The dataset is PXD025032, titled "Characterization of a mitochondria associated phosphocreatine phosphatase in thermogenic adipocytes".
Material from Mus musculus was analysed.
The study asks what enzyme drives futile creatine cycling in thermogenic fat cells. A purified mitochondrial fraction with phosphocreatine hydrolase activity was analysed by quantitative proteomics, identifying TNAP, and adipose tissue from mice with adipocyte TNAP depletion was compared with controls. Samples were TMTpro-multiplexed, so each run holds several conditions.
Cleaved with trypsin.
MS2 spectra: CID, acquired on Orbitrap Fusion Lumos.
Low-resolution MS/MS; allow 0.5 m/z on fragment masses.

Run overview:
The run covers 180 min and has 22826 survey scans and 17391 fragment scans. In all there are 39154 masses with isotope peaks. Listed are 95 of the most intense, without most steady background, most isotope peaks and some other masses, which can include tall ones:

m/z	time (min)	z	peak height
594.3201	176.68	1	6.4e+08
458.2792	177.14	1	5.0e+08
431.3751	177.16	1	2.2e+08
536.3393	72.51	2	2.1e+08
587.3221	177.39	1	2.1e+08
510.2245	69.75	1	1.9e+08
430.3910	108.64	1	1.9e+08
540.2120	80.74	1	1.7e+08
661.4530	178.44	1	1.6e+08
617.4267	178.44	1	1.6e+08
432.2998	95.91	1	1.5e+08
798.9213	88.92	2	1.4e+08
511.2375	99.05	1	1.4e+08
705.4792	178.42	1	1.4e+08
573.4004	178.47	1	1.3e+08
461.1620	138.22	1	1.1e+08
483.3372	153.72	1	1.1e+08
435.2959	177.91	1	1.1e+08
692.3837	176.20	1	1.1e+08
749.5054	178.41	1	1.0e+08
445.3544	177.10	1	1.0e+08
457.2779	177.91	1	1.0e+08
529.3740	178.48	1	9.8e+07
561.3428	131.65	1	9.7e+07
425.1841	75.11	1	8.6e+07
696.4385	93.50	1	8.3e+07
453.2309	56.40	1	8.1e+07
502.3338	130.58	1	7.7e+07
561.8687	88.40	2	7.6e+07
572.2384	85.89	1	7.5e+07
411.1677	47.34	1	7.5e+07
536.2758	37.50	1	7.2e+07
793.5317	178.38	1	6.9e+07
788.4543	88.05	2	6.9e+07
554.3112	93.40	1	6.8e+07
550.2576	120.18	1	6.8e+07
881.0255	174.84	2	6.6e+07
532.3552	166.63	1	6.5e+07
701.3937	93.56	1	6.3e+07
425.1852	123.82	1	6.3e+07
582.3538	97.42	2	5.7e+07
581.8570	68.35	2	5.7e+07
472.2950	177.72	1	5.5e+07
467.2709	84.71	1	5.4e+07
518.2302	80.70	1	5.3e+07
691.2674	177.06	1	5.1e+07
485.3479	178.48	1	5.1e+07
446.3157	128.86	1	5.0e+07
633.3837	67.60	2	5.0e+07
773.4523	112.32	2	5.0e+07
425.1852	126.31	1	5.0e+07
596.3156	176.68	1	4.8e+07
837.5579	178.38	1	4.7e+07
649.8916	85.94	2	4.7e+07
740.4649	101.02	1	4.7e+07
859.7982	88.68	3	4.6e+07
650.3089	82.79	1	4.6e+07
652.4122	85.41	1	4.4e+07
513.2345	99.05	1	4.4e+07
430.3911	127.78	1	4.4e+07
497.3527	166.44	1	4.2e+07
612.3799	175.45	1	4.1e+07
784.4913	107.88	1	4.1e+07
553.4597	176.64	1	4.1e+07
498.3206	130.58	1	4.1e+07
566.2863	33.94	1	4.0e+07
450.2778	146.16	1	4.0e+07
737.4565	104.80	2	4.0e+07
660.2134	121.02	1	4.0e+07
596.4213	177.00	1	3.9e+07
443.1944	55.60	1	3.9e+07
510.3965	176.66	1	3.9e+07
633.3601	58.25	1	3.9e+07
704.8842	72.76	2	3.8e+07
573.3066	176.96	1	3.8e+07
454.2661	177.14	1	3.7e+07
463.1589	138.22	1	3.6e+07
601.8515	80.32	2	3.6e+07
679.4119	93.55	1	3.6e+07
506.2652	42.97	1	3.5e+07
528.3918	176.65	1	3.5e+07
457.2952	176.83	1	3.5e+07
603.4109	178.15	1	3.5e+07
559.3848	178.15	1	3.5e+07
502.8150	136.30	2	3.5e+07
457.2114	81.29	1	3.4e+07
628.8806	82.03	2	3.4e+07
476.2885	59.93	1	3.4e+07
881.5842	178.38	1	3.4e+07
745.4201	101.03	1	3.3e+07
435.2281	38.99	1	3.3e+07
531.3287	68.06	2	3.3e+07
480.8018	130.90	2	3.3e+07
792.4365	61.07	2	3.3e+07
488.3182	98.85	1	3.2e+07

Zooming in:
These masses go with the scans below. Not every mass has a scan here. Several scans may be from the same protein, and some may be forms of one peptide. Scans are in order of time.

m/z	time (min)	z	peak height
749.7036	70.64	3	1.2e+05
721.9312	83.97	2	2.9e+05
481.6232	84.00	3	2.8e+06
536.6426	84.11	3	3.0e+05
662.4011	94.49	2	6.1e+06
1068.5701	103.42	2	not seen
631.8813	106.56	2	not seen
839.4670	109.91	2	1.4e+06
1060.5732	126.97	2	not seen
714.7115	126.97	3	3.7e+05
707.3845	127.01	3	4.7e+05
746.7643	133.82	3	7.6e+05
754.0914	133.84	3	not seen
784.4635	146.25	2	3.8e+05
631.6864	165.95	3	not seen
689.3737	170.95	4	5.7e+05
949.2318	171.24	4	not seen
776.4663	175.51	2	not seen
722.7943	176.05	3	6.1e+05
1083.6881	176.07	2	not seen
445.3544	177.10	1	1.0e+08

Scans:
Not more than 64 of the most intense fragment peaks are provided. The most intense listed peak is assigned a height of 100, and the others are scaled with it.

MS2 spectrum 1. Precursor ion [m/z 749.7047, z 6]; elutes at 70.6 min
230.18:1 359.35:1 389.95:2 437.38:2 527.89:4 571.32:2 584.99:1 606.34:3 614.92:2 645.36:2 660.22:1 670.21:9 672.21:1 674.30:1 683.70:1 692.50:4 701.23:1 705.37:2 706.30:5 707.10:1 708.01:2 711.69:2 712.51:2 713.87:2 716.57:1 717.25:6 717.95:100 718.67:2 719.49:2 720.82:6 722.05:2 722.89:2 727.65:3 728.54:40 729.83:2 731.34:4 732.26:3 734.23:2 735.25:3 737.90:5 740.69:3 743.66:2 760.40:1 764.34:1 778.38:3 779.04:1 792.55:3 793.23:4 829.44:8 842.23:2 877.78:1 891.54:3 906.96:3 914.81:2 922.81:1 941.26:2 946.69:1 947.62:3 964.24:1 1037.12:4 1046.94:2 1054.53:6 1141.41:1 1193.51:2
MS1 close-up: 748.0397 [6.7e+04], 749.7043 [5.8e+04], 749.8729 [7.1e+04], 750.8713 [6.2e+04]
Top hit: unidentified

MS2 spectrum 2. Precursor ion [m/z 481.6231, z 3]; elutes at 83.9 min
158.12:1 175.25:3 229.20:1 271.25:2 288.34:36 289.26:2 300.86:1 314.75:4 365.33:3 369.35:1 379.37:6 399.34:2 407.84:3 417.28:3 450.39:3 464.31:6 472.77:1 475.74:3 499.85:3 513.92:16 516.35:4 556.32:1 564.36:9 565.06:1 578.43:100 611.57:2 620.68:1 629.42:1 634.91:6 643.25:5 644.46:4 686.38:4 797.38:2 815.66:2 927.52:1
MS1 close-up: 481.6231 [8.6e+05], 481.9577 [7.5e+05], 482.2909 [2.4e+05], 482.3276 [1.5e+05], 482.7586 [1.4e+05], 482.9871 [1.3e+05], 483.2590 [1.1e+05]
Top hit: [+229.1629]-TLQNQLVELR, 99%
Fragment annotation:
mz,ion
175.25,y1
288.34,y2
417.28,y3
516.35,y4
629.42,y5
379.37,y6++
686.38,b4
407.84,b5++
464.31,b6++
513.92,b7++
578.43,b8++
634.91,b9++
271.25,y2-NH3
797.38,b5-NH3
475.74,p-H2O+++

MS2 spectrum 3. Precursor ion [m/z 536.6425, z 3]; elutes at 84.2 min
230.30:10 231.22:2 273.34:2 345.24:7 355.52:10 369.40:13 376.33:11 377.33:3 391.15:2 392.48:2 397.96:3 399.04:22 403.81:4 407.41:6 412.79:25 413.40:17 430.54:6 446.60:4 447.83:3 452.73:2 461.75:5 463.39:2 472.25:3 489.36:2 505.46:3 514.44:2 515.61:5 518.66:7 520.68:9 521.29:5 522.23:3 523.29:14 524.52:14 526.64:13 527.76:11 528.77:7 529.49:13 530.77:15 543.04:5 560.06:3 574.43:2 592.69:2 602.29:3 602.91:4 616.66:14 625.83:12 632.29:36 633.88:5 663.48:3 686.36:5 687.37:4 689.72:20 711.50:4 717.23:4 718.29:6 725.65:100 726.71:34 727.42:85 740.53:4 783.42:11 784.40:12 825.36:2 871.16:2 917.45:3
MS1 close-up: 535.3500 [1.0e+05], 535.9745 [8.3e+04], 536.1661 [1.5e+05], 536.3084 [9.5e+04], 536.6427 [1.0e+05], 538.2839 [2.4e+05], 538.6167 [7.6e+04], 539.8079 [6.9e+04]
Top hit: [+42.0106]-MDSSVK[+229.1629]EAIK[+229.1629], 25%; or something else, 75%
Fragment annotation:
mz,ion
689.72,y4
718.29,y9++
463.39,b4
376.33,b3 or y1
530.77,p-H2O+++

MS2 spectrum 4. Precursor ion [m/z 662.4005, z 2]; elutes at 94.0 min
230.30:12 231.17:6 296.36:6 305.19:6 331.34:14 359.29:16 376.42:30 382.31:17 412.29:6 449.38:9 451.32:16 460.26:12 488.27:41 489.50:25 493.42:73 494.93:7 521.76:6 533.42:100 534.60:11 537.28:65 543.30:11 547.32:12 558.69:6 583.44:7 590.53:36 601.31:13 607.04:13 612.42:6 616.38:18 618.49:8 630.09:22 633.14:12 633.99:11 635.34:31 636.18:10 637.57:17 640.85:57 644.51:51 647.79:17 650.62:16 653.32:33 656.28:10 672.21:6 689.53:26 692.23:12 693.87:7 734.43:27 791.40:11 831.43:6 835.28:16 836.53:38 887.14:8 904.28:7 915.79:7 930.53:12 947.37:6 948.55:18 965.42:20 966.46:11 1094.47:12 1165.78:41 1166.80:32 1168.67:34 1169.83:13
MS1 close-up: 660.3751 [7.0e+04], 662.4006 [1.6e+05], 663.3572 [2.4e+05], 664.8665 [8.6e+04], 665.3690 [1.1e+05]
Top hit: [+229.1629]-EEFVTLK[+229.1629], 99%
Fragment annotation:
mz,ion
376.42,y1
590.53,y3
689.53,y4
836.53,y5
488.27,b2
635.34,b3
734.43,b4
948.55,b6
930.53,b6-H2O
331.34,a1
460.26,a2
359.29,b1 or y1-NH3
653.32,p-H2O++
636.18,b3 13C

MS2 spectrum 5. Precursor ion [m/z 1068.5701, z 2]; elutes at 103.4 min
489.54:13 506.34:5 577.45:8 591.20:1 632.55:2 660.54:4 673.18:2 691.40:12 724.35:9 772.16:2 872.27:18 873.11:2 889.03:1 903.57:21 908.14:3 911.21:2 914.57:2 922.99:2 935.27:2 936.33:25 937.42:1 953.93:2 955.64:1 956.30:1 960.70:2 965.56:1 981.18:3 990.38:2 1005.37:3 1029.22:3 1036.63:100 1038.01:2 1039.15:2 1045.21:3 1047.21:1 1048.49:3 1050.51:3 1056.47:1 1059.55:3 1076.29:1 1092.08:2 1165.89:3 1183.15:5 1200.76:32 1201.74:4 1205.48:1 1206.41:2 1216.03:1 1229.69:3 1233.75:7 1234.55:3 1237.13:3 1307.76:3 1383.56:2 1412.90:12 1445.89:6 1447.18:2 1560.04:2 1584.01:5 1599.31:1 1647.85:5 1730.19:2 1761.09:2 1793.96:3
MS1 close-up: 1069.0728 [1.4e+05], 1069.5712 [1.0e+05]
Top hit: [+229.1629]-IYAM[+15.9949]PDPTVPDSDIK[+229.1629], 99%
Fragment annotation:
mz,ion
489.54,y2
691.40,y4
903.57,y6
1200.76,y9
1412.90,y11
1793.96,y14
506.34,b2
577.45,b3
724.35,b4
1233.75,b9
1445.89,b11
1647.85,b13
1059.55,p-H2O++
1201.74,y9 13C

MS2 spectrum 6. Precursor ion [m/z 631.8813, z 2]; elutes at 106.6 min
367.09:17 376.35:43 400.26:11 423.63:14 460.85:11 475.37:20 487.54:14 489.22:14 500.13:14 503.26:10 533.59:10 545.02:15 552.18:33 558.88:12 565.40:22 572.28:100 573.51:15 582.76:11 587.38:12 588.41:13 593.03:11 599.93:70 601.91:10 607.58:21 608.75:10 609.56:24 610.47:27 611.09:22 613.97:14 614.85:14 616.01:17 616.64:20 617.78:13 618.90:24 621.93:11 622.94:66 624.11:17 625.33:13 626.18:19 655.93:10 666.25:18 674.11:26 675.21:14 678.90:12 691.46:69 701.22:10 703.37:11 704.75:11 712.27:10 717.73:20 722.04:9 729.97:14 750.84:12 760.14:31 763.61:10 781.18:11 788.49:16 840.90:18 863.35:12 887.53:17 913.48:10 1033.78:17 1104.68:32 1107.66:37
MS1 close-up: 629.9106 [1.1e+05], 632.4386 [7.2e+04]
Top hit: [+229.1629]-GLGDCLVK[+229.1629], 90%
Fragment annotation:
mz,ion
376.35,y1
475.37,y2
588.41,y3
691.46,y4
863.35,y6
400.26,b2
572.28,b4
887.53,b7
788.49,b6 or y5-H2O
622.94,p-H2O++

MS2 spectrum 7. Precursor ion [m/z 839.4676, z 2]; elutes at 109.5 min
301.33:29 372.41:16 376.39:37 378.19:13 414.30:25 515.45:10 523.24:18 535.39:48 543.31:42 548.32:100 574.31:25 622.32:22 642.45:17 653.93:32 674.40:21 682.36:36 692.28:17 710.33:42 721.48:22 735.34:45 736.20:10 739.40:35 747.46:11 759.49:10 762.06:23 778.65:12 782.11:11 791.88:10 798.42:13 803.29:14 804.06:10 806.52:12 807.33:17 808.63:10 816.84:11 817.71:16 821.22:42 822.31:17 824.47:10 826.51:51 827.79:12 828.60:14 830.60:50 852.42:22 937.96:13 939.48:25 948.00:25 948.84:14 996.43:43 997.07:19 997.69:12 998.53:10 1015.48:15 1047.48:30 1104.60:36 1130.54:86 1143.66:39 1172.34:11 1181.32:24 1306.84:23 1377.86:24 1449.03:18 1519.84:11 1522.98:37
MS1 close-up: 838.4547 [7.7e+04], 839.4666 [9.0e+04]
Top hit: [+229.1629]-AAYFGIYDTAK[+229.1629], 99%
Fragment annotation:
mz,ion
376.39,y1
548.32,y3
826.51,y5
939.48,y6
996.43,y7
1143.66,y8
1306.84,y9
653.93,y9++
1377.86,y10
301.33,b1
372.41,b2
535.39,b3
682.36,b4
739.40,b5
852.42,b6
1015.48,b7
1130.54,b8
721.48,b5-H2O
997.69,b7-H2O
830.60,p-H2O++

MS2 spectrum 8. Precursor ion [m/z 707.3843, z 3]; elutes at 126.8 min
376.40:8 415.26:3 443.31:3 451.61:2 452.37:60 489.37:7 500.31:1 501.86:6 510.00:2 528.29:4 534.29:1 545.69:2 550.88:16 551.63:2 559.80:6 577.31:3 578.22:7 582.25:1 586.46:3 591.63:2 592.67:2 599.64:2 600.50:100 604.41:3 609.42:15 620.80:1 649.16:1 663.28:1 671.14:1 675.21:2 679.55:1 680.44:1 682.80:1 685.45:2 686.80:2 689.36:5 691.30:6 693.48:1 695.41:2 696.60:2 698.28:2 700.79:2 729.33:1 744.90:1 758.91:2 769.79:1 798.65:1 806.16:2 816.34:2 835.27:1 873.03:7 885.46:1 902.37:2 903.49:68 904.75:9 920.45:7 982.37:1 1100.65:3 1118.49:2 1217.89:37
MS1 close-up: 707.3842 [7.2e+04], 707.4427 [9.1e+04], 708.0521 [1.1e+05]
Against scan 5, the neutral mass is about 15.99 Da lighter. Shared peaks include that scan's b3, y2 and y6.
Top hit: [+229.1629]-IYAMPDPTVPDSDIK[+229.1629], 99%
Fragment annotation:
mz,ion
376.40,y1
489.37,y2
604.41,y3
903.49,y6
452.37,y6++
501.86,y7++
577.31,b3
920.45,b6
559.80,b8++
609.42,b9++
873.03,b14++
586.46,y3-H2O
1100.65,b8-H2O
550.88,b8-H2O++
600.50,b9-H2O++

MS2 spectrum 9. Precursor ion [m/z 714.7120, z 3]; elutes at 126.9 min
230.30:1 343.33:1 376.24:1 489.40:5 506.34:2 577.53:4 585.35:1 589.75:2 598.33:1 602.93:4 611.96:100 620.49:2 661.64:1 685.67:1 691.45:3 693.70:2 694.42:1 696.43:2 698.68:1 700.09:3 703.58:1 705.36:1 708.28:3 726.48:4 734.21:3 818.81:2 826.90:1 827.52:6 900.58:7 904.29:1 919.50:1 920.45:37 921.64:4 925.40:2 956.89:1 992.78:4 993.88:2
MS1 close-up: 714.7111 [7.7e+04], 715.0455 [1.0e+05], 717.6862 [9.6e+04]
Compared with scan 8, this peptide measures about 21.98 Da heavier. Shared peaks include scan 8's b3, b6 and y2.
Top hit: [+229.1629]-IYAMPDPTVPDSDIK[+229.1629] and a sodium ion in place of a proton (+21.982 Da), position not fixed by the fragments, 90%
Fragment annotation:
mz,ion
489.40,y2
691.45,y4
611.96,y9++
900.58,y14++
577.53,b3
708.28,b4
920.45,b6
726.48,b11++
827.52,b13++
602.93,y9-H2O++
921.64,b6 13C

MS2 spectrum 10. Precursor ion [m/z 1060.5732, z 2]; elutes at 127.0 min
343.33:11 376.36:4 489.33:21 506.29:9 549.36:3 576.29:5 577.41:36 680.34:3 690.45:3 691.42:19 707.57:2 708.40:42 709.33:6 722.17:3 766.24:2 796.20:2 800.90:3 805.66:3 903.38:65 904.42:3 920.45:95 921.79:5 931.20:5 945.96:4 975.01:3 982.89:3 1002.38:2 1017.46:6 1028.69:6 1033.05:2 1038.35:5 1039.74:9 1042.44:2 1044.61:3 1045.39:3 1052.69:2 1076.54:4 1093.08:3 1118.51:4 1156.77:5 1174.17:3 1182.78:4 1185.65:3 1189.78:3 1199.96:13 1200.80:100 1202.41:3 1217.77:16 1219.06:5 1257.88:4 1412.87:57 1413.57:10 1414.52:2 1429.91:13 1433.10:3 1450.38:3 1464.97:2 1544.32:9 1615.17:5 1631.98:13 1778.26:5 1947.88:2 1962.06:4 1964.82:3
Same neutral mass as scan 8, in a different charge state and at about the same time. Recurring here: scan 8's b3, b6, y1, y2 and y6.
Top hit: [+229.1629]-IYAMPDPTVPDSDIK[+229.1629], 99%
Fragment annotation:
mz,ion
376.36,y1
489.33,y2
691.42,y4
903.38,y6
1200.80,y9
1412.87,y11
343.33,b1
506.29,b2
577.41,b3
708.40,b4
805.66,b5
920.45,b6
1017.46,b7
1118.51,b8
1217.77,b9
1429.91,b11
1631.98,b13
1182.78,y9-H2O
690.45,b4-H2O
549.36,a3
680.34,a4
1189.78,a9
709.33,b4 13C
904.42,y6 13C

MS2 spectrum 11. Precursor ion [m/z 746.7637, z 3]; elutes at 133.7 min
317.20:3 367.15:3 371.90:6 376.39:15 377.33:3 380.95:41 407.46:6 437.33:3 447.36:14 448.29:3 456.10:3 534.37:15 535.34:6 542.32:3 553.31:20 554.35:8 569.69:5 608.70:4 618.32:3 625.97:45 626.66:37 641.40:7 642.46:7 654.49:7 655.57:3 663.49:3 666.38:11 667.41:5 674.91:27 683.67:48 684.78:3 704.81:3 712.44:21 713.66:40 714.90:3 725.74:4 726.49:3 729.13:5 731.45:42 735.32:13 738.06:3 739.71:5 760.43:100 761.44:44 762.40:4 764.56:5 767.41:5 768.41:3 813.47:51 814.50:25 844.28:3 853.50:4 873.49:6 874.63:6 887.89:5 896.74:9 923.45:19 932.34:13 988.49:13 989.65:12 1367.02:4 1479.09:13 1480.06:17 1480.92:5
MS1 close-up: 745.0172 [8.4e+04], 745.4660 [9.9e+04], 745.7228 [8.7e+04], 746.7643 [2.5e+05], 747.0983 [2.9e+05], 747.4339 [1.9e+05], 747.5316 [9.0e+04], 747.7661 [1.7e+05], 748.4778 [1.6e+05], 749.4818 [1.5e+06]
Top hit: [+229.1629]-SPQVATPLNLDLPESAK[+229.1629], 99%
Fragment annotation:
mz,ion
376.39,y1
447.36,y2
534.37,y3
663.49,y4
760.43,y5
380.95,y5++
873.49,y6
437.33,y6++
988.49,y7
713.66,y11++
317.20,b1
542.32,b3
641.40,b4
712.44,b5
813.47,b6
625.97,b10++
683.67,b11++
896.74,b15++
932.34,b16++
923.45,b16-H2O++ or b16-NH3++
377.33,y1 13C
448.29,y2 13C
535.34,y3 13C
761.44,y5 13C
814.50,b6 13C

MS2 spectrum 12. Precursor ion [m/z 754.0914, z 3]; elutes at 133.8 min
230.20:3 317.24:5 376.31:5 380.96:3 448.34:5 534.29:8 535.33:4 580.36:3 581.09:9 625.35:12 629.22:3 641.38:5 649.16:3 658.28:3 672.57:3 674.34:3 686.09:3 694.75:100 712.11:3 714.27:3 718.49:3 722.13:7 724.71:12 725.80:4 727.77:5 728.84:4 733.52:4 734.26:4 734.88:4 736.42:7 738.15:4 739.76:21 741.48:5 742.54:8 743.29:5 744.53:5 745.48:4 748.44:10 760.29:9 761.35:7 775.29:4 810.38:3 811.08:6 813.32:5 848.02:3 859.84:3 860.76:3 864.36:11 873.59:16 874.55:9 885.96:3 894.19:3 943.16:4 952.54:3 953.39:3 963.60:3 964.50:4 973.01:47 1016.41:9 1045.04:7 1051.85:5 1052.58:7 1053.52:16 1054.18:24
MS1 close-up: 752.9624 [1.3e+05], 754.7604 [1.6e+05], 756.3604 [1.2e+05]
Compared with scan 11, the neutral mass is about 21.98 Da heavier. Recurring here: scan 11's b1, b4, b6, y1, y3, y5 and y6. Shifted by that mass, divided by the ion's charge: that scan's b11++ to 694.75, y11++ to 724.71.
Top hit: [+229.1629]-SPQVATPLNLDLPESAK[+229.1629] plus a sodium ion in place of a proton (+21.982 Da), site not determined, 90%
Fragment annotation:
mz,ion
376.31,y1
534.29,y3
760.29,y5
873.59,y6
724.71,y11++
973.01,y16++
317.24,b1
641.38,b4
813.32,b6
694.75,b11++
864.36,b14++
748.44,p-H2O+++
874.55,y6 13C

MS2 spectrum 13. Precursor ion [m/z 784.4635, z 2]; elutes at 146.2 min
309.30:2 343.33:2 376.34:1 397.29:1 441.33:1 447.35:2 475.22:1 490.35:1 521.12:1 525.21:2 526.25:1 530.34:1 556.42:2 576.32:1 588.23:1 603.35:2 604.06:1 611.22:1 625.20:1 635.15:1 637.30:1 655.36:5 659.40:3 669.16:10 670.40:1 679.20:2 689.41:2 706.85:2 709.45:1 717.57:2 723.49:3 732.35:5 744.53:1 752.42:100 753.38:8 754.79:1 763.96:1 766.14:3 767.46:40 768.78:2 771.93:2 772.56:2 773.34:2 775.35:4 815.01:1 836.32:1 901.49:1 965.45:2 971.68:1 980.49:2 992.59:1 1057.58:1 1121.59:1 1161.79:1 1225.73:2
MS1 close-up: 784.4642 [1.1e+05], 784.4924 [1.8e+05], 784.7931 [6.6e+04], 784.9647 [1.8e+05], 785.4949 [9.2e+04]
Top hit: [+229.1629]-LFLEM[+15.9949]LEAK[+229.1629], 90%
Fragment annotation:
mz,ion
447.35,y2
343.33,b1
603.35,b3
732.35,b4
775.35,p-H2O++

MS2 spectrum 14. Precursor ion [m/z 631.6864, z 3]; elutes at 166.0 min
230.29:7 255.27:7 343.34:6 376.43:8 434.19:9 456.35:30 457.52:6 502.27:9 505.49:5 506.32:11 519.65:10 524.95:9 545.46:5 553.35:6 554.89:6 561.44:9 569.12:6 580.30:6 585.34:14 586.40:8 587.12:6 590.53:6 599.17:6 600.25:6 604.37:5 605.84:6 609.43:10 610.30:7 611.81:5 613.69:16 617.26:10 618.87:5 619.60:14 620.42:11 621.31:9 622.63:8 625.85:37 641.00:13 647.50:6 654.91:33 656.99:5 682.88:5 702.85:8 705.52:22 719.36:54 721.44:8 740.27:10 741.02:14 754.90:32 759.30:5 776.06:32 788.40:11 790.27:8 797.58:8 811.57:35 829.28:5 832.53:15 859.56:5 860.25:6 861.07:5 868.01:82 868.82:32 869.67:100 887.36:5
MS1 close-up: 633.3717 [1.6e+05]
Top hit: [+229.1629]-LAFLNVQAAEEALPR with a sodium ion in place of a proton (+21.982 Da); the site is not settled, 90%
Fragment annotation:
mz,ion
456.35,y4
585.34,y5
553.35,y10++
740.27,y13++
776.06,y14++
343.34,b1
561.44,b3
788.40,b5
654.91,b10++
719.36,b11++
754.90,b12++
811.57,b13++
625.85,p-H2O+++
457.52,y4 13C

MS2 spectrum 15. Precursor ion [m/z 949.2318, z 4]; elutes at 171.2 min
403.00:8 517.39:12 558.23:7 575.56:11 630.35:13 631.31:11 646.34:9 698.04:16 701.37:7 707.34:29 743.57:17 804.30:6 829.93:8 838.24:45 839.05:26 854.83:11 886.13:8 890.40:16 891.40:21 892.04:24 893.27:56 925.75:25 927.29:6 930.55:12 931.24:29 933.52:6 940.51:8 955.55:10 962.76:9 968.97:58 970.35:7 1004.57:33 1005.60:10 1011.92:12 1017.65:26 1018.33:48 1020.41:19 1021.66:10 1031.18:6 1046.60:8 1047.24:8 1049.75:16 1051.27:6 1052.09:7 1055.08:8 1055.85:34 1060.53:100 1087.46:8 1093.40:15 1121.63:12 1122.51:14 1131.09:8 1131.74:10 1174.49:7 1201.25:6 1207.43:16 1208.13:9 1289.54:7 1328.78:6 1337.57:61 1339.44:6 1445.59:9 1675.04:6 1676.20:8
Top hit: [+229.1629]-MTIAGTTDTPTDVTHHPIPSEEDINFILNEVR selected as M+1, 60%; or [+229.1629]-MTIAGTTDTPTDVTHHPIPSEEDIN[+0.9840]FILNEVR, 5%; or something else, 35%
A deamidated peptide is hard to tell from a heavier isotope of the unmodified one.
Fragment annotation under the best match:
mz,ion
517.39,y4
630.35,y5
743.57,y6
890.40,y7
1004.57,y8
1675.04,y14
838.24,y14++
1031.18,y27+++
575.56,b3
646.34,b4
804.30,b6
1020.41,b8
1121.63,b9
1060.53,b18++
707.34,b18+++
930.55,b24+++
1017.65,b26+++
1051.27,b18-H2O++
1005.60,y8 13C

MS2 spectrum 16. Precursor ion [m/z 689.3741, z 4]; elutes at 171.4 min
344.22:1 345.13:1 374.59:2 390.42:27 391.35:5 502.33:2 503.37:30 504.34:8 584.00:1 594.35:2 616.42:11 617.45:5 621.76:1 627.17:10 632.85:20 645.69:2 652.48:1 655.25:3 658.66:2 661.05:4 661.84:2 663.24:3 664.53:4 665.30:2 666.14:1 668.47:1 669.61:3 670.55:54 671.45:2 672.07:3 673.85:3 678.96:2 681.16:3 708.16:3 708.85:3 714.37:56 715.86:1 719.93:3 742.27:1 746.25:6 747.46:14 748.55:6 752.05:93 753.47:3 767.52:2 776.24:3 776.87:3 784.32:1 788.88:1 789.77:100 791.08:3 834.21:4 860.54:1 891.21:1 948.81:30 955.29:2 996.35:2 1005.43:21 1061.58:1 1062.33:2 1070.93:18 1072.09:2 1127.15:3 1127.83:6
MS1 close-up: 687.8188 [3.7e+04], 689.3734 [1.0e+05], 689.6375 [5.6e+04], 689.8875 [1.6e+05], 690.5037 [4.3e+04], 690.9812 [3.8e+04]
Top hit: unassigned

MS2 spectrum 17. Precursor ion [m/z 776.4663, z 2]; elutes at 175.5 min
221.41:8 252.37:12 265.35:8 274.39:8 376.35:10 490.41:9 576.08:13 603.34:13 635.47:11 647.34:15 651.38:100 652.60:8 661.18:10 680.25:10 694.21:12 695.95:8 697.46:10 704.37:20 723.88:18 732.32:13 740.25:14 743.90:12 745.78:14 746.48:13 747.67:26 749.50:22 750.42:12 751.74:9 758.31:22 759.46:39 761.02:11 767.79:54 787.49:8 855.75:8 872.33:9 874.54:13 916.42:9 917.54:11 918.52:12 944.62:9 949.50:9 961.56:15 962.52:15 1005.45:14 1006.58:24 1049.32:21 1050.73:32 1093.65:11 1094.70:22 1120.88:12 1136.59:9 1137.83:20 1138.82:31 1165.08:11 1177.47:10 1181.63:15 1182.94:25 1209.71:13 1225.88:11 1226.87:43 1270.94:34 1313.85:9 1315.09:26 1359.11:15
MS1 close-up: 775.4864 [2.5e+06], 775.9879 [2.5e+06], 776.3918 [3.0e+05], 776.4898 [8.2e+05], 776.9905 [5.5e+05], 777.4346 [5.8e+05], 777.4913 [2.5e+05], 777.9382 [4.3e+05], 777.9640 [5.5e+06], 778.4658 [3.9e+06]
Top hit: [+229.1629]-LFLEMLEAK[+229.1629], 90%
Fragment annotation:
mz,ion
376.35,y1
949.50,y6
1209.71,y8
490.41,b2
603.34,b3
732.32,b4
767.79,p-H2O++

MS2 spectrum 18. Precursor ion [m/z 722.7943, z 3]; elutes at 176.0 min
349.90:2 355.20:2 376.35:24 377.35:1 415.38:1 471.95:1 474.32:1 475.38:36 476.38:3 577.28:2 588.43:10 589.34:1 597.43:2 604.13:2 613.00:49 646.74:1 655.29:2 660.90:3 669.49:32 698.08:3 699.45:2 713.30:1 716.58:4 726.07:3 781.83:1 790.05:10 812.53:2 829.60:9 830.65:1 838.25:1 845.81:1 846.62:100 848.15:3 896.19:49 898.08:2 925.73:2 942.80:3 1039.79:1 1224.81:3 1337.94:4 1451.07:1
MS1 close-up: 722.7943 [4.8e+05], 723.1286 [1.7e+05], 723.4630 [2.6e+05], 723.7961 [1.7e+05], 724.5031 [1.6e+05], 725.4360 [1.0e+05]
Top hit: [+229.1629]-LAGLLDLNNAILQLVK[+229.1629], 99%
Fragment annotation:
mz,ion
376.35,y1
475.38,y2
588.43,y3
716.58,y4
829.60,y5
942.80,y6
1039.79,b8
577.28,b9++
1224.81,b10
613.00,b10++
1337.94,b11
669.49,b11++
726.07,b12++
790.05,b13++
846.62,b14++
896.19,b15++
699.45,y4-NH3
377.35,y1 13C
476.38,y2 13C
589.34,y3 13C
830.65,y5 13C

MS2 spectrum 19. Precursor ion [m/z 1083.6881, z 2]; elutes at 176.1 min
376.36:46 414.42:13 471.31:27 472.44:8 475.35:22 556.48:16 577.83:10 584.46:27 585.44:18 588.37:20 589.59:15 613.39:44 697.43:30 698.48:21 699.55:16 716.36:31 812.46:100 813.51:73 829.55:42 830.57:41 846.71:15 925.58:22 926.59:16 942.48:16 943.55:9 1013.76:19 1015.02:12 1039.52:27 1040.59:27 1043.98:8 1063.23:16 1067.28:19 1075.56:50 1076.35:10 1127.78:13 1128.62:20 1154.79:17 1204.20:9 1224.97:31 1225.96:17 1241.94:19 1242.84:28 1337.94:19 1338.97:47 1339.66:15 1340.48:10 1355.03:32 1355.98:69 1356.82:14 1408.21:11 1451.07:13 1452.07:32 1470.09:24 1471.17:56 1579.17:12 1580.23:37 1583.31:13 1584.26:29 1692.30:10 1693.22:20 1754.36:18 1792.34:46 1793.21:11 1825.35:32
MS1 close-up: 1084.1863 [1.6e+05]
The same neutral mass as scan 18, at another charge and at about the same time. The peaks in common include scan 18's b8, b11, y1, y2, y3, y4, y5 and y6.
Top hit: [+229.1629]-LAGLLDLNNAILQLVK[+229.1629], 99%
Fragment annotation:
mz,ion
376.36,y1
475.35,y2
588.37,y3
716.36,y4
829.55,y5
942.48,y6
1013.76,y7
1127.78,y8
1241.94,y9
1355.03,y10
1470.09,y11
414.42,b2
471.31,b3
584.46,b4
697.43,b5
812.46,b6
925.58,b7
1039.52,b8
1337.94,b11
1451.07,b12
1579.17,b13
556.48,a4
1075.56,p-NH3++
472.44,b3 13C
926.59,b7 13C
943.55,y6 13C

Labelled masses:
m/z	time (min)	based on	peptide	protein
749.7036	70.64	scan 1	unknown	-
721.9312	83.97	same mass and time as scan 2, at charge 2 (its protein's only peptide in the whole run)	[+229.1629]-TLQNQLVELR	Macf1 (rests on one peptide)
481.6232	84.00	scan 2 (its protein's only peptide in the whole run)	[+229.1629]-TLQNQLVELR	Macf1 (rests on one peptide)
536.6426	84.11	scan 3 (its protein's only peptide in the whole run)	[+42.0106]-MDSSVK[+229.1629]EAIK[+229.1629] (only a guess)	Myocd, if the peptide is right (rests on one peptide)
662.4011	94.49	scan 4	[+229.1629]-EEFVTLK[+229.1629]	Esrrg
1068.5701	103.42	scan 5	[+229.1629]-IYAM[+15.9949]PDPTVPDSDIK[+229.1629]	Esrrg
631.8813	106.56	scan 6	[+229.1629]-GLGDCLVK[+229.1629]	Slc25a5
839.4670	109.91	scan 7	[+229.1629]-AAYFGIYDTAK[+229.1629]	Slc25a5
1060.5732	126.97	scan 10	[+229.1629]-IYAMPDPTVPDSDIK[+229.1629]	Esrrg
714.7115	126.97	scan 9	[+229.1629]-IYAMPDPTVPDSDIK[+229.1629] with a sodium ion in place of a proton (+21.982 Da); the site is not settled	Esrrg
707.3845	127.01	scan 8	[+229.1629]-IYAMPDPTVPDSDIK[+229.1629]	Esrrg
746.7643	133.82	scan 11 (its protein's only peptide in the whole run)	[+229.1629]-SPQVATPLNLDLPESAK[+229.1629]	Slc36a2 (rests on one peptide)
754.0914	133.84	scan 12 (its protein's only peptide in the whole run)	[+229.1629]-SPQVATPLNLDLPESAK[+229.1629] with a sodium ion in place of a proton (+21.982 Da) (unlocalised)	Slc36a2 (rests on one peptide)
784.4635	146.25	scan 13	[+229.1629]-LFLEM[+15.9949]LEAK[+229.1629]	Esrrg (or a close relative)
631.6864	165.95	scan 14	[+229.1629]-LAFLNVQAAEEALPR, carrying a sodium ion in place of a proton (+21.982 Da) at an undetermined site	Gpd2
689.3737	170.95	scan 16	unknown	-
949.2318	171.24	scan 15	[+229.1629]-MTIAGTTDTPTDVTHHPIPSEEDINFILNEVR selected as M+1 (uncertain)	Gpd2, if the peptide is right
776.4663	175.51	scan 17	[+229.1629]-LFLEMLEAK[+229.1629]	Esrrg (or a close relative)
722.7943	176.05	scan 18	[+229.1629]-LAGLLDLNNAILQLVK[+229.1629]	Esrrg
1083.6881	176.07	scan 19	[+229.1629]-LAGLLDLNNAILQLVK[+229.1629]	Esrrg
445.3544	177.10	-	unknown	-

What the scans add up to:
- Scans 4, 5, 8, 9, 10, 13, 17, 18 and 19: 4 peptides of Estrogen-related receptor gamma (Esrrg, P62509). These scans cover residues 249-263, 339-354, 364-370 and 449-457 of its 458 residues. 1 of the peptides could also come from a close relative.
- Scans 6 and 7: 2 peptides of ADP/ATP translocase 2 (Slc25a5, P51881). These scans cover residues 156-163 and 189-199 of its 298 residues.